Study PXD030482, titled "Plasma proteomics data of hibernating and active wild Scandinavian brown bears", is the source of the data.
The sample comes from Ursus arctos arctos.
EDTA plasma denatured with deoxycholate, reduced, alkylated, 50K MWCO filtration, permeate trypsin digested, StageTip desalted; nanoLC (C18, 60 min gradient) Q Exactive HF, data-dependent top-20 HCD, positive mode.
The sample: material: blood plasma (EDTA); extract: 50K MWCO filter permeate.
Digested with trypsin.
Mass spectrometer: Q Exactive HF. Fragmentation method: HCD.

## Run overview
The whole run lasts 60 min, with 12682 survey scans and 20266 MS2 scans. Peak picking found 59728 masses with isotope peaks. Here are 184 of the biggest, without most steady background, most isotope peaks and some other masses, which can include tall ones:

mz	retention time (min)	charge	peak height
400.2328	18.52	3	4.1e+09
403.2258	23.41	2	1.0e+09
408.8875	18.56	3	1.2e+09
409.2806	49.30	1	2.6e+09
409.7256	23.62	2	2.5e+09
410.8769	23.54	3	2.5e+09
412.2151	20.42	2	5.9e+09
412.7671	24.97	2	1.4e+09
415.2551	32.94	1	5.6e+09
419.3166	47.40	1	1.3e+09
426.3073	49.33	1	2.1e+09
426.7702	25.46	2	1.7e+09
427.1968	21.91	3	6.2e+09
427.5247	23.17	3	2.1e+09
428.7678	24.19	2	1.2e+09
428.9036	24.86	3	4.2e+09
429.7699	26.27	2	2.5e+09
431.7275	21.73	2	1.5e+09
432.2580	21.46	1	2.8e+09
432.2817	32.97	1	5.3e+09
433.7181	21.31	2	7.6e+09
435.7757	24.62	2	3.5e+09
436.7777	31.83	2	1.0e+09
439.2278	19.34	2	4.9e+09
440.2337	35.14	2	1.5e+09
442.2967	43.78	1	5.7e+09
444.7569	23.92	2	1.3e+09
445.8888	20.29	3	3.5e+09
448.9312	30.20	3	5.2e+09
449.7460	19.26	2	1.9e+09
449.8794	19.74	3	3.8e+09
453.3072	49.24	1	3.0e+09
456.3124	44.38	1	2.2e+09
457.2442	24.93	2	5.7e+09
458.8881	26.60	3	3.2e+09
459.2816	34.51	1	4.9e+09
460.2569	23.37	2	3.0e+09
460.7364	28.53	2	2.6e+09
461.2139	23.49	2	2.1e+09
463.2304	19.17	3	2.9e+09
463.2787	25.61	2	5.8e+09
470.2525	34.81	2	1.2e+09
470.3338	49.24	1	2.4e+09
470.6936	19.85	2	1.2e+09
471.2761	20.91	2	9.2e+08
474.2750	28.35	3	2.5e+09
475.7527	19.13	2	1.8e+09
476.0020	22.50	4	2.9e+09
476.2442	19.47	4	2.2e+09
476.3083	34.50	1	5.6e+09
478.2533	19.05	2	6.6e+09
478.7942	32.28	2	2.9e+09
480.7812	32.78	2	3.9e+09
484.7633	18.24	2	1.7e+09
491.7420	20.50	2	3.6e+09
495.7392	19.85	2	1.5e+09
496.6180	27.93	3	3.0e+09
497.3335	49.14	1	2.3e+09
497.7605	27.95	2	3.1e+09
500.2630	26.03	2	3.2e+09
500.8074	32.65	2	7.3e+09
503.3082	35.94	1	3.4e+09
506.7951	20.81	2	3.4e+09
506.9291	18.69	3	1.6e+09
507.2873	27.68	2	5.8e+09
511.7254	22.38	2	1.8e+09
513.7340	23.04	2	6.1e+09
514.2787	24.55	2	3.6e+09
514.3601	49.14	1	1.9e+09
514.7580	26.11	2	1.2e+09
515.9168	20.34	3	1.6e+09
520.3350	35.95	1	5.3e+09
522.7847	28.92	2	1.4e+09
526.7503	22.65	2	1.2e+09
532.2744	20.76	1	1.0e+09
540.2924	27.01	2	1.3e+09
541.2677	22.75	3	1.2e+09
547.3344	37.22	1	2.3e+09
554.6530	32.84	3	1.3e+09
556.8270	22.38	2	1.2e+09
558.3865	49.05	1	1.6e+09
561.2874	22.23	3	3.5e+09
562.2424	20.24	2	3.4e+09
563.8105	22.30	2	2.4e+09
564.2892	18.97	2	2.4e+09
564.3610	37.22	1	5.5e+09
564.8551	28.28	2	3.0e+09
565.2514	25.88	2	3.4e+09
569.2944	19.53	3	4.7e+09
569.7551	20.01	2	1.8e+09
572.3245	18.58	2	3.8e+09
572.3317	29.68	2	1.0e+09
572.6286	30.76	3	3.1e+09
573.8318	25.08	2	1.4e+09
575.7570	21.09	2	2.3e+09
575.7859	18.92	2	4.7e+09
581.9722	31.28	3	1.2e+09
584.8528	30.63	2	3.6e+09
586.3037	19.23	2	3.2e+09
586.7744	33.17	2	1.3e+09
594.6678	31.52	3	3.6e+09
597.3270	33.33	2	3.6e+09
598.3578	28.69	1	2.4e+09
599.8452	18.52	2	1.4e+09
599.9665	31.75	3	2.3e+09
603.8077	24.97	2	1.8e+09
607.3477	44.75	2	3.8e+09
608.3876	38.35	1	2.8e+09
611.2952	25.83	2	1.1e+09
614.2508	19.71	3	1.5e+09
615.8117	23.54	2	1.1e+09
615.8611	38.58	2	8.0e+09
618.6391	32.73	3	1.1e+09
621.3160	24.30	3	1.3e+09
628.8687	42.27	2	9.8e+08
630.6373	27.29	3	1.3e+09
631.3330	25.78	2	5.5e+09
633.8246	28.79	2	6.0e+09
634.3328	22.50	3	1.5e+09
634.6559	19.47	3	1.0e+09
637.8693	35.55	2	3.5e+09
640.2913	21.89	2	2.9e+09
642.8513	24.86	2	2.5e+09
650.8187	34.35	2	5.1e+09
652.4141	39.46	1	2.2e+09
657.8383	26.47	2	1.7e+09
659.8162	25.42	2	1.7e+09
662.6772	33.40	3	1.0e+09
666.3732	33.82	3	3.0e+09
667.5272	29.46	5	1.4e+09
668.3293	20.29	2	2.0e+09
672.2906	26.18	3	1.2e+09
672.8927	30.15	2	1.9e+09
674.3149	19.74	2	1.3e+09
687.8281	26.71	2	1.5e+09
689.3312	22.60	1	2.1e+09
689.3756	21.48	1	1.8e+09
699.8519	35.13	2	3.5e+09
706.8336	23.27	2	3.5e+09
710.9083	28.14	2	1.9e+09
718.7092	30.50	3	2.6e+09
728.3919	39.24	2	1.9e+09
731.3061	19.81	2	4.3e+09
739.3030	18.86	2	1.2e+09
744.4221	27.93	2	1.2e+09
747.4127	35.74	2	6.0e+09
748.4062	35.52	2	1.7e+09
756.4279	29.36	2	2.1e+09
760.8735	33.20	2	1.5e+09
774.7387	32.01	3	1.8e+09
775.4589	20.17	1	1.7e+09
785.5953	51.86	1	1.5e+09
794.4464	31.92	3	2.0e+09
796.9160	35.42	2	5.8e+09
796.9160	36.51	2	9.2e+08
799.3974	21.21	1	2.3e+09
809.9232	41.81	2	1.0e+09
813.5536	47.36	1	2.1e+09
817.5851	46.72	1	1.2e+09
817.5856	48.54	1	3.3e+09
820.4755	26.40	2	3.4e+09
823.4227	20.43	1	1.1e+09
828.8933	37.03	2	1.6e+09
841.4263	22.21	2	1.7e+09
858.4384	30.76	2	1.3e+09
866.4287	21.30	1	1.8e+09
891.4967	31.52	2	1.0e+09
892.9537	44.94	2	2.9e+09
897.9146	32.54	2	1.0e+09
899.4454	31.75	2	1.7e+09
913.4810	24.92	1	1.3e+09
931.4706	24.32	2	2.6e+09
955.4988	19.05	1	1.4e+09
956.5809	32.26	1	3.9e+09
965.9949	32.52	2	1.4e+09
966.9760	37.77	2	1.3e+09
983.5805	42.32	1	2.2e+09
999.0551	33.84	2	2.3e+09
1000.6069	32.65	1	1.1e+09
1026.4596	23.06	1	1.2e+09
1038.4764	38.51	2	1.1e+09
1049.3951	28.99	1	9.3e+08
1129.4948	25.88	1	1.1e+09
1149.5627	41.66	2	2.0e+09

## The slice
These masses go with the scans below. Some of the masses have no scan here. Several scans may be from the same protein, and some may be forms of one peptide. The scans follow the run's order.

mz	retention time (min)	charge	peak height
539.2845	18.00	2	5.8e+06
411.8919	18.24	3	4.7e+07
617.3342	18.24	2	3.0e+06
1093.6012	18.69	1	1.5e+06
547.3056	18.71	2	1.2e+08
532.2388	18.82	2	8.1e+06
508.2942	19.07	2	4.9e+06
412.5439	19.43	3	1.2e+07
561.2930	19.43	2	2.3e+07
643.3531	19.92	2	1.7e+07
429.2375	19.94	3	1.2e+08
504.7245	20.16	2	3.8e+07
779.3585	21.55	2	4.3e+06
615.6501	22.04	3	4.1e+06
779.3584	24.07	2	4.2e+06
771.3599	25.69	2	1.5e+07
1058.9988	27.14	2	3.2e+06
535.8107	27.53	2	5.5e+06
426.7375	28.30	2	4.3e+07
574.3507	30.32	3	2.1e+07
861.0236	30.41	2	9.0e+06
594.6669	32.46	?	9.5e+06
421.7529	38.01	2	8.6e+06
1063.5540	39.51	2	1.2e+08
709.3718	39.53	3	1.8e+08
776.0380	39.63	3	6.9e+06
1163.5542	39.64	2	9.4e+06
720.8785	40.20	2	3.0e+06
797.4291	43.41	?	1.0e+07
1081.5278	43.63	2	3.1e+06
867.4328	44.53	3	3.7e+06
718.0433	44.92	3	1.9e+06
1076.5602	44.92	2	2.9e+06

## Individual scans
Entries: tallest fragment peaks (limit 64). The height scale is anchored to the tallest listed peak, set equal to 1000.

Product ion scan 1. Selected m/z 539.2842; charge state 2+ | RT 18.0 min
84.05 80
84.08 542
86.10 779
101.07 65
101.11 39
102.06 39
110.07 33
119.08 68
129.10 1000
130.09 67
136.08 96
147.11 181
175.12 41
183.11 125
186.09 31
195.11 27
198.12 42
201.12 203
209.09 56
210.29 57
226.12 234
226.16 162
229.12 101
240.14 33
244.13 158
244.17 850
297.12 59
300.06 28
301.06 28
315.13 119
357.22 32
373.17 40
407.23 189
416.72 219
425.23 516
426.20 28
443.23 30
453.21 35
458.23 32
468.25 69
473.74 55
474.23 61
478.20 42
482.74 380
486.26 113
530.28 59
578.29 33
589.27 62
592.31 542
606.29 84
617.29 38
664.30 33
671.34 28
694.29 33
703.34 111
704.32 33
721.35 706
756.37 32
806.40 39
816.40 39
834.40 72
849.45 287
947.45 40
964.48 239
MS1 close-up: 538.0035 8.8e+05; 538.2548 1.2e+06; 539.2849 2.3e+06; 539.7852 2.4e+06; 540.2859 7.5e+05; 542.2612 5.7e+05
Fragment assignments: y1-H2O+ = 129.10; y2+ = 244.17; imm. L/I = 86.10; y6+ = 721.35; y5+ = 592.31; imm. K-NH3 = 84.08; y7++ = 425.23; y8++ = 482.74; y7+ = 849.45; y8+ = 964.48; y7-NH3++ = 416.72; a2+ = 201.12; y3+ = 407.23; y1+ = 147.11; y2-H2O+ = 226.16; internal-DK = 244.13; internal-EGQ = 315.13; b4+ = 486.26; y6-H2O+ = 703.34; b2+ = 229.12; imm. Y = 136.08; imm. E-H2O = 84.05; b7+ = 834.40; b4-H2O+ = 468.25; y1-NH3+ = 130.09; imm. Q = 101.07; y8-NH3++ = 474.23; internal-EGQ-H2O = 297.12; precursor-H2O++ = 530.28; y8-H2O++ = 473.74; internal-EGQY = 478.20; y8-NH3+ = 947.45; internal-DKE = 373.17; imm. E = 102.06; imm. K = 101.11; b7-H2O+ = 816.40; a7+ = 806.40; b3+ = 357.22; internal-GQ = 186.09; internal-KEGQ = 443.23; b6+ = 671.34
First choice: LDKEGQYPK (very strong, 99%)
Source protein: Complement C3 (C3, A0A8M1FPW0, Ursus maritimus)

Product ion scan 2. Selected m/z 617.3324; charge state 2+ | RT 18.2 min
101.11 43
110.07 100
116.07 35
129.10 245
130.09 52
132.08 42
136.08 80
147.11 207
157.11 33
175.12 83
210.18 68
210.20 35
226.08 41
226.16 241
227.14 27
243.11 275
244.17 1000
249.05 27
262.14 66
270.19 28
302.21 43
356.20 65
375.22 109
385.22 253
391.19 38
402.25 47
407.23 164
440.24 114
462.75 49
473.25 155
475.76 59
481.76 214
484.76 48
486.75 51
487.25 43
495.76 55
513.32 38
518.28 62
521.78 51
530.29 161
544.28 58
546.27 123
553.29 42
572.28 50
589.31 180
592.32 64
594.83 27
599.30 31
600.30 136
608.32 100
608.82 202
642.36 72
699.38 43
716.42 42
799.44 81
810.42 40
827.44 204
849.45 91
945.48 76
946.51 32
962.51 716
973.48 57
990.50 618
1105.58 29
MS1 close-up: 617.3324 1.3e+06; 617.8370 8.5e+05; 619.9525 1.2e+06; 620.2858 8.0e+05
Against scan 1, this peptide measures about 156.10 Da heavier. The peaks in common include that scan's y1+, y2+, y3+, y5+ and y7+. Moved by the same mass: that scan's b2+ to 385.22 (b3+ here), b3+ to 513.32 (b4+ here), b4+ to 642.36 (b5+ here), b6+ to 827.44 (b7+ here), b7+ to 990.50 (b8+ here).
Fragment assignments: y2+ = 244.17; a8+ = 962.51; b8+ = 990.50; b3+ = 385.22; y1-H2O+ = 129.10; y2-H2O+ = 226.16; y1+ = 147.11; b7+ = 827.44; precursor-NH3++ = 608.82; y3+ = 407.23; y9-H2O++ = 530.29; y7+ = 849.45; a7+ = 799.44; imm. Y = 136.08; b5+ = 642.36; y5+ = 592.32; b9++ = 544.28; b8-NH3+ = 973.48; b8++ = 495.76; y1-NH3+ = 130.09; b8-H2O++ = 486.75; b8-NH3++ = 487.25; imm. K = 101.11; b6+ = 699.38; b7-NH3+ = 810.42; b4+ = 513.32; b2+ = 270.19; y2-NH3+ = 227.14
First choice: RLDKEGQYPK (very strong, 99%)
Source protein: Complement C3 (C3, A0A8M1FPW0, Ursus maritimus)

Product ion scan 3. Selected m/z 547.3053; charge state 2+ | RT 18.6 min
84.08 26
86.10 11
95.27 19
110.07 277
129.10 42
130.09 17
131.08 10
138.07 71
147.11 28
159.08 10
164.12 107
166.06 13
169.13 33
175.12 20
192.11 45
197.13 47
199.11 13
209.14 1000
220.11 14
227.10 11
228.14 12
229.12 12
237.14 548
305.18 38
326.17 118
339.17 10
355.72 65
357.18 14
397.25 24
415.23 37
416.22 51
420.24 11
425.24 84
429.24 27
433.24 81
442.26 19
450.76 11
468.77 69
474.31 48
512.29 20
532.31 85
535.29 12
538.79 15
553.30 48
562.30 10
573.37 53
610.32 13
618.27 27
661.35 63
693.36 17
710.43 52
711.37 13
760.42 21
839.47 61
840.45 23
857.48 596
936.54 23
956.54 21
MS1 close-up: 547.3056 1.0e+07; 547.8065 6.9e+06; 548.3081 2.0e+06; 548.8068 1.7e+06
Fragment assignments: a2+ = 209.14; y8+ = 857.48; b2+ = 237.14; imm. H = 110.07; internal-PVE = 326.17; y5+ = 532.31; internal-VPVE = 425.24; y4+ = 433.24; y8-H2O+ = 839.47; y4-NH3+ = 416.22; internal-PVEVQ = 553.30; internal-VP = 197.13; y1-H2O+ = 129.10; y3+ = 305.18; y4-H2O+ = 415.23; internal-VP-CO = 169.13; y1+ = 147.11; y8++ = 429.24; imm. K-NH3 = 84.08; y8-NH3+ = 840.45; y7+ = 760.42; y9+ = 956.54; y1-NH3+ = 130.09; precursor-NH3++ = 538.79; internal-EVQ = 357.18; internal-PVEVQG = 610.32; internal-VE = 229.12; internal-VQ = 228.14; y8-H2O++ = 420.24; internal-GT-CO = 131.08; b5+ = 562.30; internal-EVQ-H2O = 339.17; internal-GT = 159.08
First choice: HVPVEVQGTK (very strong, 99%)
Source protein: Complement C3 (C3, A0A8M1FPW0, Ursus maritimus)

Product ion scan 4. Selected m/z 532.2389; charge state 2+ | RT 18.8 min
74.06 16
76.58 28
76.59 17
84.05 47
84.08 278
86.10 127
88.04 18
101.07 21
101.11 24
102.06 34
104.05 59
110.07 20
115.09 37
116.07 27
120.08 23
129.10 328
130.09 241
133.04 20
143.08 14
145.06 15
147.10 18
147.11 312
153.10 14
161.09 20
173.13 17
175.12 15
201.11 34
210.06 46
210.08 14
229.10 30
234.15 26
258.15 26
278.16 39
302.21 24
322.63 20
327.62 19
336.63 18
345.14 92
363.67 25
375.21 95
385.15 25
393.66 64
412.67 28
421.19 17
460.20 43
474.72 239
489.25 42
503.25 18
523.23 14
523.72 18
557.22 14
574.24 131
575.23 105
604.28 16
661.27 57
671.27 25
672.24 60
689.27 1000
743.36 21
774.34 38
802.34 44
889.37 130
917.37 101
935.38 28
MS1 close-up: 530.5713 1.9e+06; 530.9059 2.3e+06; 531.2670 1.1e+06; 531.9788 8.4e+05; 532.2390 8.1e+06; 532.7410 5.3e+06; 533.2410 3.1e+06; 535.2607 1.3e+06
Fragment assignments: b6+ = 689.27; y1-H2O+ = 129.10; y1+ = 147.11; imm. K-NH3 = 84.08; y1-NH3+ = 130.09; y8++ = 474.72; a8+ = 889.37; b5+ = 575.23; b8+ = 917.37; y3+ = 375.21; b6++ = 345.14; b7++ = 393.66; b6-NH3+ = 672.24; imm. M = 104.05; b4+ = 460.20; y4+ = 489.25; y2+ = 278.16; internal-PM-CO = 201.11; internal-PM = 229.10; b6-H2O+ = 671.27; b7-NH3++ = 385.15; imm. K = 101.11; precursor-NH3++ = 523.72; a1+ = 88.04; b6-NH3++ = 336.63; y5+ = 604.28; a2+ = 145.06; b5-H2O+ = 557.22
First choice: DGMRDNPMK (very strong, 99%)
Source protein: Complement C3 (C3, A0A8M1FPW0, Ursus maritimus)

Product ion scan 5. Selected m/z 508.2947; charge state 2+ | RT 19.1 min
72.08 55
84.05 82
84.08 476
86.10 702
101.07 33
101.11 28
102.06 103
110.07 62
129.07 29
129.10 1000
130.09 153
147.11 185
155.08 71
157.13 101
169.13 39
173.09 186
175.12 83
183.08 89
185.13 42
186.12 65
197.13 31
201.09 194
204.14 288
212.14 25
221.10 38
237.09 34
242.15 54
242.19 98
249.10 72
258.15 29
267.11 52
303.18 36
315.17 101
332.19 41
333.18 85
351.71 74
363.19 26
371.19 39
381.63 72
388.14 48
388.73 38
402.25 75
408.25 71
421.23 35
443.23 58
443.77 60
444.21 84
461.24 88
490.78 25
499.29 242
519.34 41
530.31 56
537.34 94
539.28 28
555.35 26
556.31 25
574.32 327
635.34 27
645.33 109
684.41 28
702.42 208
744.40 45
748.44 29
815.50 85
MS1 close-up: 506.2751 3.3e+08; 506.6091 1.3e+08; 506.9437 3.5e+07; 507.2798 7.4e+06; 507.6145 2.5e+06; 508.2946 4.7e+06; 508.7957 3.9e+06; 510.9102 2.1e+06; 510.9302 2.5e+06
Fragment assignments: y1-H2O+ = 129.10; imm. L/I = 86.10; imm. K-NH3 = 84.08; y5+ = 574.32; y2+ = 204.14; precursor-H2O++ = 499.29; y6+ = 702.42; b2+ = 201.09; a2+ = 173.09; y1+ = 147.11; y1-NH3+ = 130.09; a1+ = 102.06; internal-AL-CO = 157.13; y3-H2O+ = 315.17; internal-LK = 242.19; b5-H2O+ = 537.34; b2-H2O+ = 183.08; y4+ = 461.24; y3+ = 333.18; y7+ = 815.50; y4-NH3+ = 444.21; imm. E-H2O = 84.05; y6++ = 351.71; y7++ = 408.25; y2-H2O+ = 186.12; y8++ = 443.77; y4-H2O+ = 443.23; internal-LQ = 242.15; internal-AL = 185.13; internal-LQE = 371.19; imm. Q = 101.07; imm. K = 101.11; y6-H2O+ = 684.41; b5+ = 555.35
First choice: EALKLQEGK (very strong, 99%)
Source protein: Complement C3 (C3, A0A8M1FPW0, Ursus maritimus)

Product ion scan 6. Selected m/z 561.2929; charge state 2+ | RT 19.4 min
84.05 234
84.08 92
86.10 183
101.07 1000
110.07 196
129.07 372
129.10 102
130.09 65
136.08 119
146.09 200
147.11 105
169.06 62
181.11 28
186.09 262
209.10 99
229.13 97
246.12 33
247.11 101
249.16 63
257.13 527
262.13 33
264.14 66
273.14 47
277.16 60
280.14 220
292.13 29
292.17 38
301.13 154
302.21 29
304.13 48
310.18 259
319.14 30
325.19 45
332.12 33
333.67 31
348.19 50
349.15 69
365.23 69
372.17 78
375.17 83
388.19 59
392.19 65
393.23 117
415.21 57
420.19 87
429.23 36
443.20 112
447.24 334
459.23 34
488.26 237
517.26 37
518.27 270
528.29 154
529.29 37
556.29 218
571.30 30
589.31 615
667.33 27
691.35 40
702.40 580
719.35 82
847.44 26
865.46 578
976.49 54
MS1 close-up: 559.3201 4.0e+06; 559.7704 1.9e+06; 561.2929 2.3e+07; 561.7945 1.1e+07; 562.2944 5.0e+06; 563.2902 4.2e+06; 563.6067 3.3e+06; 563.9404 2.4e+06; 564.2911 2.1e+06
Fragment assignments: a2+ = 101.07; y5+ = 589.31; y6+ = 702.40; y7+ = 865.46; b3+ = 257.13; b2+ = 129.07; y3+ = 447.24; y4+ = 518.27; internal-GQ = 186.09; y2+ = 310.18; imm. Q-NH3 = 84.05; internal-AAH = 280.14; imm. H = 110.07; imm. L/I = 86.10; internal-HY = 301.13; imm. Y = 136.08; internal-LAAH = 393.23; internal-AAHY = 443.20; y1+ = 147.11; y1-H2O+ = 129.10; internal-AH = 209.10; a3+ = 229.13; imm. K-NH3 = 84.08; b4+ = 420.19; internal-AHY = 372.17; internal-GQY = 349.15; internal-QY-CO = 264.14; y1-NH3+ = 130.09; a4+ = 392.19; internal-YL-CO = 249.16; internal-YL = 277.16; y8-NH3+ = 976.49; internal-YLA = 348.19; internal-HY-CO = 273.14; y2-H2O+ = 292.17; y9-NH3++ = 517.26; y3-H2O+ = 429.23; internal-QY = 292.13; internal-AH-CO = 181.11
First choice: AGQYLAAHYK (very strong, 99%)
Source protein: Complement C3 (C3, A0A8M1FPW0, Ursus maritimus)

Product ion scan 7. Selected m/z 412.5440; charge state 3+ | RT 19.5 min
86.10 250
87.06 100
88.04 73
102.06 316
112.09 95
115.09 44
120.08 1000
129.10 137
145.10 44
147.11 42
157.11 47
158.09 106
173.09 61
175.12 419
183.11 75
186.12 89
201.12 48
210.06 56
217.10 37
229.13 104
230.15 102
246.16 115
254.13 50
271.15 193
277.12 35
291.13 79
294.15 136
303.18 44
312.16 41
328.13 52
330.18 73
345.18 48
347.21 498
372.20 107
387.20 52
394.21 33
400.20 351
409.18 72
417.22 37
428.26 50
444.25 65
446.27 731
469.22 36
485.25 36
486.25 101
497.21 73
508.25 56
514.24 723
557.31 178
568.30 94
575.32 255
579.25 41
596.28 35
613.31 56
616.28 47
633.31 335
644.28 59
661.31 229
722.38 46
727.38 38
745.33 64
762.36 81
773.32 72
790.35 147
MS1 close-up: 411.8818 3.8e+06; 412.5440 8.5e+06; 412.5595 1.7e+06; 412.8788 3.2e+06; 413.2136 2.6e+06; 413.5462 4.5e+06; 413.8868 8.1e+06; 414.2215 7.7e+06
Fragment assignments: imm. F = 120.08; y4+ = 446.27; b4+ = 514.24; y3+ = 347.21; y1+ = 175.12; b3+ = 400.20; a5+ = 633.31; imm. E = 102.06; y5+ = 575.32; b5+ = 661.31; b2+ = 271.15; y5-H2O+ = 557.31; b6+ = 790.35; y2+ = 246.16; a3+ = 372.20; y1-NH3+ = 158.09; y2-NH3+ = 229.13; a4+ = 486.25; imm. N = 87.06; imm. R-NH3 = 112.09; a6+ = 762.36; internal-VT-H2O = 183.11; b4-NH3+ = 497.21; y3-NH3+ = 330.18; b6-NH3+ = 773.32; internal-TA = 173.09; b5-NH3+ = 644.28; b2-NH3+ = 254.13; y4-H2O+ = 428.26; internal-VT = 201.12; y1-H2O+ = 157.11; y6+ = 722.38; internal-TA-CO = 145.10; internal-FE = 277.12
First choice: RNENFEVTAR (very strong, 99%)
Source protein: Complement C3 (C3, A0A8M1FPW0, Ursus maritimus)

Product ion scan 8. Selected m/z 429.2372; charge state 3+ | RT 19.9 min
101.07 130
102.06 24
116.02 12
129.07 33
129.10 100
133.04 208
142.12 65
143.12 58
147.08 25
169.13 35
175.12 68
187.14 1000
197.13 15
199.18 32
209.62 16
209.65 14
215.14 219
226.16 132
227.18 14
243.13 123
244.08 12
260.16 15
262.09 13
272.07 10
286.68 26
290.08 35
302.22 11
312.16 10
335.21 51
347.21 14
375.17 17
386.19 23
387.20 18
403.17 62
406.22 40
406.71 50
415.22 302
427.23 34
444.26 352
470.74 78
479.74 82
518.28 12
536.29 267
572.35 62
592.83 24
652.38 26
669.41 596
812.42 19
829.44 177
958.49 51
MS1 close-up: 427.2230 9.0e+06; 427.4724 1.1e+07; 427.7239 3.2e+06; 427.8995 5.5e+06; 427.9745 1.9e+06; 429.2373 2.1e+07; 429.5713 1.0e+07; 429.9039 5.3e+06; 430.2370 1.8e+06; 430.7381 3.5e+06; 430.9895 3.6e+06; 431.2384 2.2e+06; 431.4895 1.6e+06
Fragment assignments: a2+ = 187.14; y6+ = 669.41; y4+ = 444.26; y7++ = 415.22; y9++ = 536.29; b2+ = 215.14; imm. C(cam) = 133.04; y7+ = 829.44; internal-PK = 226.16; internal-LE = 243.13; y8++ = 479.74; y8-H2O++ = 470.74; y1+ = 175.12; internal-LEC(+57.02) = 403.17; y5+ = 572.35; y6++ = 335.21; y8+ = 958.49; y7-NH3++ = 406.71; y7-H2O++ = 406.22; internal-EC(+57.02) = 290.08; y4-NH3+ = 427.23; internal-IL-CO = 199.18; y5++ = 286.68; y6-NH3+ = 652.38; y10++ = 592.83; imm. E = 102.06; internal-C(+57.02)PK = 386.19; b2-H2O+ = 197.13; internal-IL = 227.18; y3+ = 347.21; internal-EC(+57.02)-CO = 262.09; internal-EC(+57.02)-H2O = 272.07
First choice: TILEC(+57.02)PKPATR (very strong, 99%)
Source protein: Complement C3 (C3, A0A8M1FPW0, Ursus maritimus)

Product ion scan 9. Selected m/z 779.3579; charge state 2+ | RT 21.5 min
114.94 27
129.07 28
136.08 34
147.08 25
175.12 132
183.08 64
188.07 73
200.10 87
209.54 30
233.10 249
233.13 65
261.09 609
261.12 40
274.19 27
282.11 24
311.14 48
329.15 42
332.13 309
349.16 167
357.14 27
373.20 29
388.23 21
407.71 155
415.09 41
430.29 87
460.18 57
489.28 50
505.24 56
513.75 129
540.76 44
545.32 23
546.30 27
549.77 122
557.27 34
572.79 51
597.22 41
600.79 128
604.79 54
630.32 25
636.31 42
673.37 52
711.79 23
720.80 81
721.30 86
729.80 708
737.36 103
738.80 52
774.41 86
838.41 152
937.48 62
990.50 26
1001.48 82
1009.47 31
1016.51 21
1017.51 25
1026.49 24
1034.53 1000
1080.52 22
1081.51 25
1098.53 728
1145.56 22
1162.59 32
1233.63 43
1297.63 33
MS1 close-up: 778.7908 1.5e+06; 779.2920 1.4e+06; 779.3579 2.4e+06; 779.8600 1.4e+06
Fragment assignments: y9-CH4SO+ = 1034.53; y9+ = 1098.53; b2+ = 261.09; b3+ = 332.13; a2+ = 233.10; y7+ = 838.41; y1+ = 175.12; y9++ = 549.77; y6+ = 737.36; internal-AQ = 200.10; y7-CH4SO+ = 774.41; y8+ = 1001.48; internal-PY-CO = 233.13; y8-CH4SO+ = 937.48; b4+ = 460.18; y10-H2O++ = 604.79; y6-CH4SO+ = 673.37; y4+ = 489.28; internal-EAQ-H2O = 311.14; y9-H2O++ = 540.76; y11-CH4SO+ = 1233.63; y5+ = 636.31; internal-EAQ = 329.15; internal-PY = 261.12; imm. Y = 136.08; y11+ = 1297.63; y10-CH4SO+ = 1162.59; y2+ = 274.19; y9-NH3+ = 1081.51; y9-H2O+ = 1080.52; y3+ = 388.23
First choice: MEAQPYTTM(+15.99)TNVR (very strong, 99%)
Source protein: Complement C3 (C3, A0A8M1FPW0, Ursus maritimus)

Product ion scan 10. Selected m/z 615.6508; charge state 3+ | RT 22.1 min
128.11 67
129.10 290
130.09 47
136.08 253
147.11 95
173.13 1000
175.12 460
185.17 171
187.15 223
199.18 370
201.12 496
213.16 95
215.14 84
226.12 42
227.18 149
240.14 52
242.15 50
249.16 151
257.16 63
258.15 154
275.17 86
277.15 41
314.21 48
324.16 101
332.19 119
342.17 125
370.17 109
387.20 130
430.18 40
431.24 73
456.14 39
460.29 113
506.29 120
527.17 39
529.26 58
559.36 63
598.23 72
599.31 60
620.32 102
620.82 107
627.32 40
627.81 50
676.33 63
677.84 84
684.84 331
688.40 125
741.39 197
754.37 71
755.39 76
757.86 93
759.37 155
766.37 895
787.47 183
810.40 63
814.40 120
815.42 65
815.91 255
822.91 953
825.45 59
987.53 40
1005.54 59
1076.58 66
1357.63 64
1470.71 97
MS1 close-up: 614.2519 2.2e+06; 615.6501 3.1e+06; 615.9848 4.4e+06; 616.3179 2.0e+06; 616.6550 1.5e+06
Fragment assignments: y1+ = 175.12; y14++ = 815.91; imm. Y = 136.08; a2+ = 187.15; y7+ = 741.39; y13++ = 759.37; internal-SGI = 258.15; y3+ = 387.20; y3-NH3+ = 370.17; y11++ iso1 = 620.82; y11++ = 620.32; y12++ = 677.84; b2+ = 215.14; internal-SGI-H2O = 240.14; y6-NH3+ = 627.32
First choice: TIIYN(+0.98)NNNRPSGIPDR (weak, 50%); TIIYNNNN(+0.98)RPSGIPDR (very weak, 15%); TIIYNN(+0.98)NNRPSGIPDR (very weak, 15%); TIIYNNN(+0.98)NRPSGIPDR (very weak, 10%)
Source protein: Ig-like domain-containing protein (A0A452QAA2, Ursus americanus)

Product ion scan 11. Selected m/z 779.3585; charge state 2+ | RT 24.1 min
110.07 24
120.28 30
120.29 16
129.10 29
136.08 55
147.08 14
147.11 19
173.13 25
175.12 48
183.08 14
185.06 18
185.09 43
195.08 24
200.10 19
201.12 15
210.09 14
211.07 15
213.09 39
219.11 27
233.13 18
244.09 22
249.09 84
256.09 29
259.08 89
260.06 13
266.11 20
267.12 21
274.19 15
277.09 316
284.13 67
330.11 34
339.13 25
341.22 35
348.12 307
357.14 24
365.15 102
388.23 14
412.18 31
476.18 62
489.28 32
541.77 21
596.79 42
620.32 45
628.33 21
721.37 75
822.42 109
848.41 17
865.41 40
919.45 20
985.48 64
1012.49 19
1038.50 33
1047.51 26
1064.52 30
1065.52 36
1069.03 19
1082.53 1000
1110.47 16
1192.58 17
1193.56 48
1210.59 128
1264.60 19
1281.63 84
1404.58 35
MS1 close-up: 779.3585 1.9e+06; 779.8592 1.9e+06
Same precursor as scan 9, but 3 min later. A modification may sit on another residue here, which would move the fragments between the two sites. Shared peaks include that scan's y1+, y2+, y3+ and y4+.
Fragment assignments: y9+ = 1082.53; b2+ = 277.09; b3+ = 348.12; y10+ = 1210.59; y7+ = 822.42; b2-H2O+ = 259.08; a2+ = 249.09; y11+ = 1281.63; y6+ = 721.37; b3-CH4SO+ = 284.13; y8+ = 985.48; b4+ = 476.18; imm. Y = 136.08; y1+ = 175.12; y10-NH3+ = 1193.56; y5+ = 620.32; y10-H2O++ = 596.79; b2-CH4SO+ = 213.09; y9-NH3+ = 1065.52; b3-H2O+ = 330.11; y4+ = 489.28; b4-CH4SO+ = 412.18; y9-H2O+ = 1064.52; y9++ = 541.77; y11-NH3+ = 1264.60; internal-AQ = 200.10; y10-H2O+ = 1192.58; y2+ = 274.19; y3+ = 388.23
First choice: M(+15.99)EAQPYTTMTNVR (very strong, 99%)
Source protein: Complement C3 (C3, A0A8M1FPW0, Ursus maritimus)

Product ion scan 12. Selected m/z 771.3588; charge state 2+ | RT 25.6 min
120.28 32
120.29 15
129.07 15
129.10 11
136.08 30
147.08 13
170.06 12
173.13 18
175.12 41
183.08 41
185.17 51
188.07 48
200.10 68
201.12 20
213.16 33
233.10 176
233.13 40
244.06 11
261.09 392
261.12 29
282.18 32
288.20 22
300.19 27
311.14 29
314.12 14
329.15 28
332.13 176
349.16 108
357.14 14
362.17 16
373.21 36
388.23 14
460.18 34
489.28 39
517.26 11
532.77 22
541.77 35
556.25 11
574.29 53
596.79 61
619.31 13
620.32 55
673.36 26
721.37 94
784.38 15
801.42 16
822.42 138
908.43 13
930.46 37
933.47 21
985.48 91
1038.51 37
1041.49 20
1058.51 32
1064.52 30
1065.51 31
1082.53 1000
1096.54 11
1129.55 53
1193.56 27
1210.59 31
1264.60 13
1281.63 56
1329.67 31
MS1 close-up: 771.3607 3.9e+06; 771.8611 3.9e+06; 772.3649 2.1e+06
Compared with scan 9, this peptide measures about 16.00 Da lighter. The peaks in common include that scan's b2+, b3+, b4+, y1+, y3+ and y4+. Moved by the same mass: that scan's y5+ to 620.32, y6+ to 721.37, y7+ to 822.42, y8+ to 985.48, y9+ to 1082.53.
Fragment assignments: y9+ = 1082.53; b2+ = 261.09; a2+ = 233.10; b3+ = 332.13; y7+ = 822.42; y6+ = 721.37; y8+ = 985.48; internal-AQ = 200.10; y10-H2O++ = 596.79; y11+ = 1281.63; y5+ = 620.32; y1+ = 175.12; internal-PY-CO = 233.13; y4+ = 489.28; y9++ = 541.77; b4+ = 460.18; y9-NH3+ = 1065.51; y10+ = 1210.59; y9-H2O+ = 1064.52; imm. Y = 136.08; internal-PY = 261.12; internal-EAQ-H2O = 311.14; internal-EAQ = 329.15; y10-NH3+ = 1193.56; y9-H2O++ = 532.77; internal-PYT = 362.17; y3+ = 388.23; b3-H2O+ = 314.12; y11-NH3+ = 1264.60
First choice: MEAQPYTTMTNVR (very strong, 99%)
Source protein: Complement C3 (C3, A0A8M1FPW0, Ursus maritimus)
Probably mixed in: VLSLAQEQVGGSPEK [z=2] - b2+ = 213.16; b3+ = 300.19; y3+ = 373.21; y5+ = 517.26; y6+ = 574.29; y7+ = 673.36; y8+ = 801.42; y9+ = 930.46; y10+ = 1058.51; y11+ = 1129.55; y13+ = 1329.67

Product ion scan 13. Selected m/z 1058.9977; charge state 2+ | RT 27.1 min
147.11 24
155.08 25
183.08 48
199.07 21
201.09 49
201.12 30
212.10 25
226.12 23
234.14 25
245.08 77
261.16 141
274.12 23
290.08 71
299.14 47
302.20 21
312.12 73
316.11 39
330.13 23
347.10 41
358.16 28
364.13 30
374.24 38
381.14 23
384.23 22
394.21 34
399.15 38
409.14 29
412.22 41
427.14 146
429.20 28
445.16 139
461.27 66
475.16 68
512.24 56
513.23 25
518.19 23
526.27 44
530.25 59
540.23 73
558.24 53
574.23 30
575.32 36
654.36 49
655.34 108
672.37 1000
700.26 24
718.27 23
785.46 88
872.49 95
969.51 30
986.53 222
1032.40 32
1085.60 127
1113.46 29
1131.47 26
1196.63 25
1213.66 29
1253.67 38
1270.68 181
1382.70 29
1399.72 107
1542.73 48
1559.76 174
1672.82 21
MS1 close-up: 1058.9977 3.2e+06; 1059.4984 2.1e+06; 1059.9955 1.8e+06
Fragment assignments: y6+ = 672.37; y9+ = 986.53; y12+ = 1270.68; y14+ = 1559.76; b4-H2O+ = 427.14; y2+ = 261.16; b4+ = 445.16; y10+ = 1085.60; y6-NH3+ = 655.34; y13+ = 1399.72; y8+ = 872.49; y7+ = 785.46; internal-ED = 245.08; b5-H2O+ = 540.23; b3-H2O+ = 312.12; internal-C(+57.02)E = 290.08; internal-C(+57.02)EGQ = 475.16; y4+ = 461.27; a5+ = 530.25; b5+ = 558.24; b2+ = 201.09; y6-H2O+ = 654.36; b2-H2O+ = 183.08; y14-NH3+ = 1542.73; internal-PNS = 299.14; internal-PNSIN = 526.27; internal-C(+57.02)EG = 347.10; internal-NSLP = 412.22; internal-AED = 316.11; y3+ = 374.24; y12-NH3+ = 1253.67; y5+ = 575.32; b9+ = 1032.40; internal-SL = 201.12; y9-NH3+ = 969.51; y13-NH3+ = 1382.70; y11+ = 1213.66; b10-H2O+ = 1113.46; internal-EDI = 358.16; internal-AEDI = 429.20; b10+ = 1131.47; internal-PN = 212.10; y11-NH3+ = 1196.63; y1+ = 147.11; b6-H2O+ = 700.26; internal-IC(+57.02) = 274.12; b3+ = 330.13; internal-EDIC(+57.02) = 518.19; b6+ = 718.27; y15+ = 1672.82
First choice: EAEDIC(+57.02)EGQVNSLPNSINK (very strong, 99%)
Source protein: Complement C3 (C3, A0A8M1FPW0, Ursus maritimus)

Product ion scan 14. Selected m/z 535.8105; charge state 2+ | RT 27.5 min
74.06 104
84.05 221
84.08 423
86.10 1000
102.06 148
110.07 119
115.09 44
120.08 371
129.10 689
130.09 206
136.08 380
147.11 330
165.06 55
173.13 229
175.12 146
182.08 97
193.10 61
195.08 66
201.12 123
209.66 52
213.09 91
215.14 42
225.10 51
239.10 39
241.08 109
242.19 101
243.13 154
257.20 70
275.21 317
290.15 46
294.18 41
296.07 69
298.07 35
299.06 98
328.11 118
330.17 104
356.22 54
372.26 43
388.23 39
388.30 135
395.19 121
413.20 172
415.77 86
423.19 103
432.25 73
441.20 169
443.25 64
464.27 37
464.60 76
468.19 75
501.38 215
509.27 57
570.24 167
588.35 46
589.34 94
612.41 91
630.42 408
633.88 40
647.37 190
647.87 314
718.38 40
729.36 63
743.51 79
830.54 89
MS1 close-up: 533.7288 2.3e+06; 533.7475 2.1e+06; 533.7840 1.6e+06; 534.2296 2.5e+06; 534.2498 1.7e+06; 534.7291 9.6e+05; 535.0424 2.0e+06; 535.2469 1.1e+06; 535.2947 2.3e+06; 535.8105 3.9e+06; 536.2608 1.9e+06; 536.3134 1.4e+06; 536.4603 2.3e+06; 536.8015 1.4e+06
Fragment assignments: imm. L/I = 86.10; y1-H2O+ = 129.10; imm. K-NH3 = 84.08; y5+ = 630.42; y1+ = 147.11; y2+ = 275.21; internal-SL-CO = 173.13; a1+ = 84.05; y4+ = 501.38; y1-NH3+ = 130.09; a4+ = 413.20; b4+ = 441.20; b5+ = 570.24; internal-LE = 243.13; imm. E = 102.06; y3+ = 388.30; internal-SL = 201.12; b3+ = 328.11; b2+ = 241.08; internal-ESL = 330.17; b4-H2O+ = 423.19; internal-IK = 242.19; a2+ = 213.09; y5-H2O+ = 612.41; y7+ = 830.54; y7++ = 415.77; y6+ = 743.51; y2-H2O+ = 257.20; internal-SLEL = 443.25; internal-LEL = 356.22; y6++ = 372.26; internal-LE-CO = 215.14
First choice: (-17.03)-QESLELIKK (very strong, 99%)
Source protein: Complement C3 (C3, A0A8M1FPW0, Ursus maritimus)

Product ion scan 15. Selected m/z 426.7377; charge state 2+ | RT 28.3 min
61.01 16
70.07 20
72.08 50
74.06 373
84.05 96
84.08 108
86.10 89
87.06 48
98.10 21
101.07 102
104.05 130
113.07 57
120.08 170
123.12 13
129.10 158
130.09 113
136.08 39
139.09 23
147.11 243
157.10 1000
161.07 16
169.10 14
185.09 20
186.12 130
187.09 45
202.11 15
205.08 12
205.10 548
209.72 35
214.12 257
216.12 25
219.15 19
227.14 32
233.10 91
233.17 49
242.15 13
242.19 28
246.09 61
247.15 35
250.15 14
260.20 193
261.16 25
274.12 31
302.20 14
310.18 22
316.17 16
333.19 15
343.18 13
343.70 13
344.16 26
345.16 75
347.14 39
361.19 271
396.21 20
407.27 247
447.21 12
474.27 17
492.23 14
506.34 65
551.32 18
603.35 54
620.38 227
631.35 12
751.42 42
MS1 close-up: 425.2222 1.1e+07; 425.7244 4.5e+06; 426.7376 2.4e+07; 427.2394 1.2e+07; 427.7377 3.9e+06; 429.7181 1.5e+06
Fragment assignments: a2+ = 205.10; a1+ = 74.06; internal-NVF = 361.19; internal-NV = 214.12; y3+ = 407.27; y1+ = 147.11; y5+ = 620.38; y2+ = 260.20; imm. F = 120.08; y1-H2O+ = 129.10; imm. M = 104.05; internal-NV-CO = 186.12; y1-NH3+ = 130.09; imm. K-NH3 = 84.08; b2+ = 233.10; imm. L/I = 86.10; internal-MNV = 345.16; y4+ = 506.34; internal-MN = 246.09; y5-NH3+ = 603.35; imm. V = 72.08; internal-FL-CO = 233.17; imm. N = 87.06; y6+ = 751.42; b3+ = 347.14; internal-VF = 247.15; y2-H2O+ = 242.19; internal-FL = 261.16; internal-VF-CO = 219.15; internal-NVFL = 474.27; internal-MNVF = 492.23
First choice: TMNVFLK (very strong, 99%)
Source protein: Complement C3 (C3, A0A8M1FPW0, Ursus maritimus)

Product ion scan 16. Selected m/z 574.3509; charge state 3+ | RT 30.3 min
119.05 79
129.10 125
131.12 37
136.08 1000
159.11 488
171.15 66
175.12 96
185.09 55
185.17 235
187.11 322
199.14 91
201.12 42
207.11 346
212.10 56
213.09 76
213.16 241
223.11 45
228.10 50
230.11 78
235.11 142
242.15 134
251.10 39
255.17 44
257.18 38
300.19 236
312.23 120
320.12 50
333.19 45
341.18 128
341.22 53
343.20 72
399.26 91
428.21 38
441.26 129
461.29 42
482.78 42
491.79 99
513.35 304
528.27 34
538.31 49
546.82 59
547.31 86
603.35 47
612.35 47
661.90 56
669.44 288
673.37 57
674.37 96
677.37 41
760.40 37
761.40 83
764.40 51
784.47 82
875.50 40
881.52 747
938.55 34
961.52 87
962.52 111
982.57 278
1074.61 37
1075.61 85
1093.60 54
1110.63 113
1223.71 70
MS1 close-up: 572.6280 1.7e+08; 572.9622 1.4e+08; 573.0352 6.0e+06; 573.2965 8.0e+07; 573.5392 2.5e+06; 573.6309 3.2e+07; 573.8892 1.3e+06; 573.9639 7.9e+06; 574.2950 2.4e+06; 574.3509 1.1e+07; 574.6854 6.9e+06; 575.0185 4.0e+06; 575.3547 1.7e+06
Fragment assignments: y8+ = 881.52; a2+ = 159.11; b2+ = 187.11; y4+ = 513.35; y6+ = 669.44; y9+ = 982.57; internal-VI = 213.16; b3+ = 300.19; internal-VI-CO = 185.17; internal-LQ = 242.15; y8++ = 441.26; internal-VIV = 312.23; y10+ = 1110.63; y9++ = 491.79; y1+ = 175.12; internal-VV = 199.14; b4+ = 399.26; y10-NH3++ = 547.31; y7+ = 784.47; internal-QT = 230.11; internal-PD = 213.09; internal-LQT = 343.20; y11+ = 1223.71; internal-VV-CO = 171.15; y10-H2O++ = 546.82; internal-QT-H2O = 212.10; y12++ = 661.90; internal-PD-CO = 185.09; y10-NH3+ = 1093.60; internal-VLQ = 341.22; y11-H2O++ = 603.35; y9-H2O++ = 482.78; y4++ = 257.18
First choice: SVIVVLQTPDGVPIKR (very strong, 99%)
Source protein: Complement C3 (C3, A0A8M1FPW0, Ursus maritimus)

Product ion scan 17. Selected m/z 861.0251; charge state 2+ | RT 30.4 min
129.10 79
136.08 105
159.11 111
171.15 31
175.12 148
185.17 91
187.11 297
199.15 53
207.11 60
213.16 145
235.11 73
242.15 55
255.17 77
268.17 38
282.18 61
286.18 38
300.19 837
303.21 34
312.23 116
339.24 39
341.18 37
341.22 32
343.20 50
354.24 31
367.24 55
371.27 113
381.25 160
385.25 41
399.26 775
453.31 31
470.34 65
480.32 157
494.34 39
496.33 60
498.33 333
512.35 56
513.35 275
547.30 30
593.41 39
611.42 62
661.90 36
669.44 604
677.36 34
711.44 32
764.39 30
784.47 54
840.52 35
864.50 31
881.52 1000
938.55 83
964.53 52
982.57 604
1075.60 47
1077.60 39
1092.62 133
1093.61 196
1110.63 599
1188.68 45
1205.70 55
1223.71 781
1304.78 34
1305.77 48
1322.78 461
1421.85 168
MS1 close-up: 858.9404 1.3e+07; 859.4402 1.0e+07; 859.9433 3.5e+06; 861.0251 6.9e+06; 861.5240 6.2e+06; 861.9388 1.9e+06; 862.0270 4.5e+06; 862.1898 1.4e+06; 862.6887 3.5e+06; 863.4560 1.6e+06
Same neutral mass as scan 16, in a different charge state and at about the same time. Shared peaks include that scan's y4+, y6+, y7+, y8+, y9+, y10+, y11+ and y12++.
Fragment assignments: y8+ = 881.52; b3+ = 300.19; y11+ = 1223.71; b4+ = 399.26; y6+ = 669.44; y9+ = 982.57; y10+ = 1110.63; y12+ = 1322.78; b5+ = 498.33; b2+ = 187.11; y4+ = 513.35; y10-NH3+ = 1093.61; y13+ = 1421.85; b4-H2O+ = 381.25; b5-H2O+ = 480.32; y1+ = 175.12; internal-VI = 213.16; y10-H2O+ = 1092.62; internal-VIV = 312.23; a4+ = 371.27; a2+ = 159.11; internal-VI-CO = 185.17; a5+ = 470.34; b6+ = 611.42; b3-H2O+ = 282.18; y4-NH3+ = 496.33; internal-GVPI = 367.24; internal-LQ = 242.15; y11-H2O+ = 1205.70; y7+ = 784.47; internal-VV = 199.15; internal-LQT = 343.20; internal-PIK = 339.24; b6-H2O+ = 593.41; y12++ = 661.90; b8+ = 840.52; y2+ = 303.21; y12-H2O+ = 1304.78; internal-VLQ = 341.22; internal-VV-CO = 171.15; y8-NH3+ = 864.50; y10-NH3++ = 547.30
First choice: SVIVVLQTPDGVPIKR (very strong, 99%)
Source protein: Complement C3 (C3, A0A8M1FPW0, Ursus maritimus)

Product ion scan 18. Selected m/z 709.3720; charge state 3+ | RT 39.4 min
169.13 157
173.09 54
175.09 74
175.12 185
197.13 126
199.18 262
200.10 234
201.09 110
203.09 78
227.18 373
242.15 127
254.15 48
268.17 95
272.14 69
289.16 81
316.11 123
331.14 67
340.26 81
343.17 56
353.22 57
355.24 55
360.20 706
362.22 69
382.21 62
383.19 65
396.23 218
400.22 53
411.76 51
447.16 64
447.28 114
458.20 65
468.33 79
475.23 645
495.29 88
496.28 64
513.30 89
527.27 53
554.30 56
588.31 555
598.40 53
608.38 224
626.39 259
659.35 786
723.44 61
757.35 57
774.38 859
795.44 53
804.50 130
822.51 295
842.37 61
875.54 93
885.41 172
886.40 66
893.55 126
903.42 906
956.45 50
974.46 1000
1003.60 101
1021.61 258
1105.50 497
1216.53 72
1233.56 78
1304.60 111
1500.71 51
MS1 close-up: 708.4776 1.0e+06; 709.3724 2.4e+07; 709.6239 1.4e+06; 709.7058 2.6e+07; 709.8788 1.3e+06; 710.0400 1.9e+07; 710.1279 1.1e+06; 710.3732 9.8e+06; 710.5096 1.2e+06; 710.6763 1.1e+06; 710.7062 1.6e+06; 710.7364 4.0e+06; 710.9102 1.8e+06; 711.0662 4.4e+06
Fragment assignments: y9+ = 974.46; y8+ = 903.42; y7+ = 774.38; y6+ = 659.35; y3+ = 360.20; y4+ = 475.23; y5+ = 588.31; y10+ = 1105.50; b2+ = 227.18; b8+ = 822.51; a2+ = 199.18; b6+ = 626.39; b10+ = 1021.61; internal-AQ = 200.10; b6-H2O+ = 608.38; internal-PVAQ = 396.23; y1+ = 175.12; y8-H2O+ = 885.41; internal-PV-CO = 169.13; b8-H2O+ = 804.50; internal-LQ = 242.15; b9+ = 893.55; internal-PV = 197.13; internal-AED = 316.11; y12+ = 1304.60; internal-AE = 201.09; b10-H2O+ = 1003.60; internal-PVA = 268.17; b9-H2O+ = 875.54; y2+ = 289.16; b3+ = 340.26; internal-MA = 203.09; y11+ = 1233.56; internal-MA-CO = 175.09; y11-NH3+ = 1216.53; y2-NH3+ = 272.14; internal-AQM = 331.14; y4-NH3+ = 458.20; internal-MAED = 447.16; b7+ = 723.44; y7-NH3+ = 757.35; y3-NH3+ = 343.17; internal-LLQ = 355.24; internal-AE-CO = 173.09; internal-LQGT = 400.22; internal-PVAQM = 527.27; a6+ = 598.40; y14+ = 1500.71; y9-H2O+ = 956.45
First choice: ILLQGTPVAQMAEDAIDANR (very strong, 99%)
Source protein: Complement C3 (C3, A0A8M1FPW0, Ursus maritimus)

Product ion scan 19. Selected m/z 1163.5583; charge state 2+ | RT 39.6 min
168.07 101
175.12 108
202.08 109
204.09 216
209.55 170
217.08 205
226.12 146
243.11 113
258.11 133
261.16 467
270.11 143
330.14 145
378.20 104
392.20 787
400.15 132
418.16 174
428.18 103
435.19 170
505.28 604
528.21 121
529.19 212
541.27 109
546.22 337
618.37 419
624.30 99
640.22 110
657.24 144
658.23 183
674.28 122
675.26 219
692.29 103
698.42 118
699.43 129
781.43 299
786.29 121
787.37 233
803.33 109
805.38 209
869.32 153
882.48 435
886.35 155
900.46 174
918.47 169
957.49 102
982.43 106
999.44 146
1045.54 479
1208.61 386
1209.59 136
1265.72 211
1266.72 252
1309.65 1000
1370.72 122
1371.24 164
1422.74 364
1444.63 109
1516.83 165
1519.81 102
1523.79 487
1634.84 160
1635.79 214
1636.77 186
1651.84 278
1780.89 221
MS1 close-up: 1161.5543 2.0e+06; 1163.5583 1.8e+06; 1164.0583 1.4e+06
Fragment assignments: y10+ = 1309.65; y3+ = 392.20; y4+ = 505.28; y12+ = 1523.79; y8+ = 1045.54; y2+ = 261.16; y7+ = 882.48; y5+ = 618.37; y9+ = 1208.61; y11+ = 1422.74; b5+ = 546.22; y6+ = 781.43; y13+ = 1651.84; y14+ = 1780.89; b6+ = 675.26; b5-NH3+ = 529.19; b2+ = 217.08; b6-NH3+ = 658.23; b4+ = 418.16; y13-NH3+ = 1634.84; b8-H2O+ = 886.35; b9-H2O+ = 999.44; internal-SNQ = 330.14; b6-H2O+ = 657.24; internal-QE = 258.11; b4-H2O+ = 400.15; b5-H2O+ = 528.21; b7-NH3+ = 786.29; internal-NQ = 243.11; b12+ = 1444.63; b7+ = 803.33; internal-ITYY = 541.27; internal-SN = 202.08; internal-ITY = 378.20; internal-TYY = 428.18
First choice: TDSNQEQTITYYTYLIMNK (very strong, 99%)
Source protein: Complement C3 (C3, A0A8M1FPW0, Ursus maritimus)

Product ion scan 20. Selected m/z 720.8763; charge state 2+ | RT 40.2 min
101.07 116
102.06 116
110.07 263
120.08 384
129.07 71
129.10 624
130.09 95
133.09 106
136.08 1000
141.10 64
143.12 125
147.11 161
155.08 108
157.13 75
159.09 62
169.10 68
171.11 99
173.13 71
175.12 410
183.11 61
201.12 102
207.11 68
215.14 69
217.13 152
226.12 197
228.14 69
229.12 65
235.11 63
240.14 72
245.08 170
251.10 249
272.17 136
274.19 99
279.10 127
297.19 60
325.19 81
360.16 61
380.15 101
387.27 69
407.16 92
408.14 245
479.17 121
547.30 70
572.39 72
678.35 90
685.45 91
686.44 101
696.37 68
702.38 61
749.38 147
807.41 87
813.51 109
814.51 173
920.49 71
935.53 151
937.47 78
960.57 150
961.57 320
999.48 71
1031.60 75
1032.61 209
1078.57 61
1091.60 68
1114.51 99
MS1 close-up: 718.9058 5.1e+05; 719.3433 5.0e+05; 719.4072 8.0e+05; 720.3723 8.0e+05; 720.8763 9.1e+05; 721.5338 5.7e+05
Fragment assignments: imm. Y = 136.08; y1-H2O+ = 129.10; imm. F = 120.08; a2+ = 251.10; y1+ = 147.11; y9+ = 935.53; b2+ = 279.10; y1-NH3+ = 130.09; b4+ = 407.16; y6+ = 572.39; internal-AGV = 228.14; y11+ = 1091.60
First choice: DYAGVFTDAGLALK (strong, 90%)
Source protein: Complement C3 (C3, A0A8M1FPW0, Ursus maritimus)

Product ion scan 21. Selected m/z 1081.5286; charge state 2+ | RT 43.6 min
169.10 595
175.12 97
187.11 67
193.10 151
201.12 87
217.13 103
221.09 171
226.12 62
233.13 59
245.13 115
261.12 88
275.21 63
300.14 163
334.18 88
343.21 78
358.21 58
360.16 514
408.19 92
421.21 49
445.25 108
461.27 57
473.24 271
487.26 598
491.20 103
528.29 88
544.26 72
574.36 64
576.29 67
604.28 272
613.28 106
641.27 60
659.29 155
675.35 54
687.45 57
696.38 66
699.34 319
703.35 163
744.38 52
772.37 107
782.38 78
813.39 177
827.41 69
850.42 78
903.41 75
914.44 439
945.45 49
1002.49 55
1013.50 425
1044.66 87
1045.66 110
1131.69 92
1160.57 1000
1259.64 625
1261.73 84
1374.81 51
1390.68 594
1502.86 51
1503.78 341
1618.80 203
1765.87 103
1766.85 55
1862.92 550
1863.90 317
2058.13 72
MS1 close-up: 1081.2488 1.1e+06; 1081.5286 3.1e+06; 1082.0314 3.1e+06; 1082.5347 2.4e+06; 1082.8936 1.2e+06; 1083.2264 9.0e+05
Fragment assignments: y11+ = 1160.57; y12+ = 1259.64; y5+ = 487.26; b2+ = 169.10; y13+ = 1390.68; y17+ = 1862.92; internal-PFD = 360.16; y9+ = 914.44; y10+ = 1013.50; y14+ = 1503.78; y7+ = 699.34; internal-PFDLM = 604.28; internal-PFDL = 473.24; y15+ = 1618.80; y8+ = 813.39; b3+ = 300.14; internal-PFDLMV = 703.35; b6+ = 659.29; internal-PF = 245.13; b7+ = 772.37; internal-PF-CO = 217.13; internal-MPFD = 491.20; y16+ = 1765.87; y1+ = 175.12; internal-VT = 201.12; y3+ = 343.21; b8+ = 903.41; b5+ = 544.26; b9+ = 1002.49
First choice: PAMPFDLMVFVTNPDGSPAR (very strong, 99%)
Source protein: Complement C3 (C3, A0A8M1FPW0, Ursus maritimus)

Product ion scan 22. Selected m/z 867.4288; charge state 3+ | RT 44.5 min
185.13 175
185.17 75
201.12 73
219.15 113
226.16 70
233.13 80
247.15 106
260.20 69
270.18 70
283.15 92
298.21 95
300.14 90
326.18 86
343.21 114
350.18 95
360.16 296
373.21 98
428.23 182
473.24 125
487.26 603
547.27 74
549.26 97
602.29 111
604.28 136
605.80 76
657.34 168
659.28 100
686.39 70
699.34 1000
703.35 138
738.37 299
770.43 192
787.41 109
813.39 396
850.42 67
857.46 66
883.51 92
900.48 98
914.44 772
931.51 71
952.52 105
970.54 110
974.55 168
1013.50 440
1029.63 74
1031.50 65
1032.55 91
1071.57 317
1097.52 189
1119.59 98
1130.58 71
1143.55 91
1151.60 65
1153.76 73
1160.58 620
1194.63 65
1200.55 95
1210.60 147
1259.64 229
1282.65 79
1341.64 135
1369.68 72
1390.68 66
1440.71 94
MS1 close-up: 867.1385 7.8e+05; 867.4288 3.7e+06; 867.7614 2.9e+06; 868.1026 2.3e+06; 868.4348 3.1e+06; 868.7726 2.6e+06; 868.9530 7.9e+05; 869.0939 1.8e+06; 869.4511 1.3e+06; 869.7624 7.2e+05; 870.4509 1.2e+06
Compared with scan 21, this peptide measures about 438.22 Da heavier. Recurring here: scan 21's y5+, y7+, y8+, y9+, y10+, y11+, y12+ and y13+. Moved by the same mass: that scan's b3+ to 738.37 (b6+ here), b6+ to 1097.52 (b9+ here), b7+ to 1210.60 (b10+ here), b8+ to 1341.64 (b11+ here), b9+ to 1440.71 (b12+ here).
Fragment assignments: y7+ = 699.34; y9+ = 914.44; y11+ = 1160.58; y5+ = 487.26; y10+ = 1013.50; y8+ = 813.39; b6+ = 738.37; internal-PFD = 360.16; y12+ = 1259.64; b9+ = 1097.52; internal-KPAM = 428.23; b10+ = 1210.60; internal-PFDLMV = 703.35; internal-PFDLM = 604.28; b11+ = 1341.64; internal-PFDL = 473.24; y3+ = 343.21; internal-VF-CO = 219.15; y6+ = 602.29; internal-VF = 247.15; b9++ = 549.26; y7++ = 350.18; b12+ = 1440.71; a2+ = 283.15; y11-NH3+ = 1143.55; y3-NH3+ = 326.18; b10++ = 605.80; internal-VT = 201.12; internal-KP = 226.16; y13+ = 1390.68
First choice: YFKPAMPFDLMVFVTNPDGSPAR (very strong, 99%)
Source protein: Complement C3 (C3, A0A8M1FPW0, Ursus maritimus)

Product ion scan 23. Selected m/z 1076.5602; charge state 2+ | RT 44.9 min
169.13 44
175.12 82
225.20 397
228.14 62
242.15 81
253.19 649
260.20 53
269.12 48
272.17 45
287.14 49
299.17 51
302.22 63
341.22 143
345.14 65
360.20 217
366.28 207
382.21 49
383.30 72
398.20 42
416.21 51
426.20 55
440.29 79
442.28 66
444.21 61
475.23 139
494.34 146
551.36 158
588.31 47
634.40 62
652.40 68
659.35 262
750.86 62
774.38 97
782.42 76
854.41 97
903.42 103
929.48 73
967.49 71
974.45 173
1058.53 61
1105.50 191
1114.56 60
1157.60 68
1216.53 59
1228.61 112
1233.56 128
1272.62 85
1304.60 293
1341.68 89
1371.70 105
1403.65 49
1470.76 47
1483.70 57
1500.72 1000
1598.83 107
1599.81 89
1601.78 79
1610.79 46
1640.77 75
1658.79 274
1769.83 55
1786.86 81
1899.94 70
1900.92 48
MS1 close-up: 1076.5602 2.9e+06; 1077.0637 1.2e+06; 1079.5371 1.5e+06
Relative to scan 18, this peptide measures about 26.01 Da heavier. The peaks in common include scan 18's y6+, y7+, y8+, y9+, y10+, y11+, y12+ and y14+. Moved by the same mass: scan 18's b2+ to 253.19, b3+ to 366.28, b6+ to 652.40.
Fragment assignments: y14+ = 1500.72; b2+ = 253.19; a2+ = 225.20; y12+ = 1304.60; y16+ = 1658.79; y6+ = 659.35; y3+ = 360.20; b3+ = 366.28; y10+ = 1105.50; y9+ = 974.45; b5+ = 551.36; b4+ = 494.34; y4+ = 475.23; y11+ = 1233.56; y8+ = 903.42; y7+ = 774.38; y1+ = 175.12; internal-LQ = 242.15; y17+ = 1786.86; y15+ = 1601.78; y16-H2O+ = 1640.77; y18+ = 1899.94; b6+ = 652.40; y14++ = 750.86; y11-NH3+ = 1216.53; y14-NH3+ = 1483.70; y17-NH3+ = 1769.83; internal-LQG = 299.17; y13+ = 1403.65; internal-QGT = 287.14; internal-QGT-H2O = 269.12; y5+ = 588.31
First choice: (+26.02)-ILLQGTPVAQMAEDAIDANR (strong, 85%); something else (very weak, 15%)
Source protein: Complement C3 (C3, A0A8M1FPW0, Ursus maritimus)

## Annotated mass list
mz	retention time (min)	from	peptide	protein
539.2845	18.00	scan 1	LDKEGQYPK	Complement C3 (A0A8M1FPW0)
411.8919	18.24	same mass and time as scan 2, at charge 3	RLDKEGQYPK	Complement C3 (A0A8M1FPW0)
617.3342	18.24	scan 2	RLDKEGQYPK	Complement C3 (A0A8M1FPW0)
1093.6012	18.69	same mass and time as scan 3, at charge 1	HVPVEVQGTK	Complement C3 (A0A8M1FPW0)
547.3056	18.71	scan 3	HVPVEVQGTK	Complement C3 (A0A8M1FPW0)
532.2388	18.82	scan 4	DGMRDNPMK	Complement C3 (A0A8M1FPW0)
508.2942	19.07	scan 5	EALKLQEGK	Complement C3 (A0A8M1FPW0)
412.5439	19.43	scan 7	RNENFEVTAR	Complement C3 (A0A8M1FPW0)
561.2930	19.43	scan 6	AGQYLAAHYK	Complement C3 (A0A8M1FPW0)
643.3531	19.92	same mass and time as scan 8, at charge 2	TILEC(+57.02)PKPATR	Complement C3 (A0A8M1FPW0)
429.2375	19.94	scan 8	TILEC(+57.02)PKPATR	Complement C3 (A0A8M1FPW0)
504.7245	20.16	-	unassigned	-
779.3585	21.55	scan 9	MEAQPYTTM(+15.99)TNVR	Complement C3 (A0A8M1FPW0)
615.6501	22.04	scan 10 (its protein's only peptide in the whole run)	TIIYN(+0.98)NNNRPSGIPDR (site uncertain)	Ig-like domain-containing protein (A0A452QAA2) (rests on one peptide)
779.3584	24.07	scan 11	M(+15.99)EAQPYTTMTNVR	Complement C3 (A0A8M1FPW0)
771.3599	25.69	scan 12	MEAQPYTTMTNVR	Complement C3 (A0A8M1FPW0)
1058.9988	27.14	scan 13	EAEDIC(+57.02)EGQVNSLPNSINK	Complement C3 (A0A8M1FPW0)
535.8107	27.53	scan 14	(-17.03)-QESLELIKK	Complement C3 (A0A8M1FPW0)
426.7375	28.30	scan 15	TMNVFLK	Complement C3 (A0A8M1FPW0)
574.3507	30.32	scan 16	SVIVVLQTPDGVPIKR	Complement C3 (A0A8M1FPW0)
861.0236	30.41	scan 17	SVIVVLQTPDGVPIKR	Complement C3 (A0A8M1FPW0)
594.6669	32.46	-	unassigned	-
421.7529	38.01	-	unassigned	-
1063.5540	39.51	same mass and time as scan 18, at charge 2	ILLQGTPVAQMAEDAIDANR	Complement C3 (A0A8M1FPW0)
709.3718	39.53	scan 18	ILLQGTPVAQMAEDAIDANR	Complement C3 (A0A8M1FPW0)
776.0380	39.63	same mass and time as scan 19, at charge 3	TDSNQEQTITYYTYLIMNK	Complement C3 (A0A8M1FPW0)
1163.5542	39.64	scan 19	TDSNQEQTITYYTYLIMNK	Complement C3 (A0A8M1FPW0)
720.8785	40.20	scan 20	DYAGVFTDAGLALK	Complement C3 (A0A8M1FPW0)
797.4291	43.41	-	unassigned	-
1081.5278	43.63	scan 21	PAMPFDLMVFVTNPDGSPAR	Complement C3 (A0A8M1FPW0)
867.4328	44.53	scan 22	YFKPAMPFDLMVFVTNPDGSPAR	Complement C3 (A0A8M1FPW0)
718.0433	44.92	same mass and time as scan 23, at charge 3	(+26.02)-ILLQGTPVAQMAEDAIDANR	Complement C3 (A0A8M1FPW0)
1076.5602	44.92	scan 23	(+26.02)-ILLQGTPVAQMAEDAIDANR	Complement C3 (A0A8M1FPW0)

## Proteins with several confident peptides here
- Scans 1, 2, 3, 4, 5, 6, 7, 8, 9, 11, 12, 13, 14, 15, 16, 17, 18, 19, 20, 21, 22 and 23: 18 peptides of Complement C3 (C3, A0A8M1FPW0, Ursus maritimus). These scans cover residues 162-177, 363-395, 440-452, 478-496, 633-646, 657-667, 678-687, 695-703, 791-797, 981-1000, 1044-1052, 1154-1182, 1327-1336 and 1592-1600 of its 1663 residues.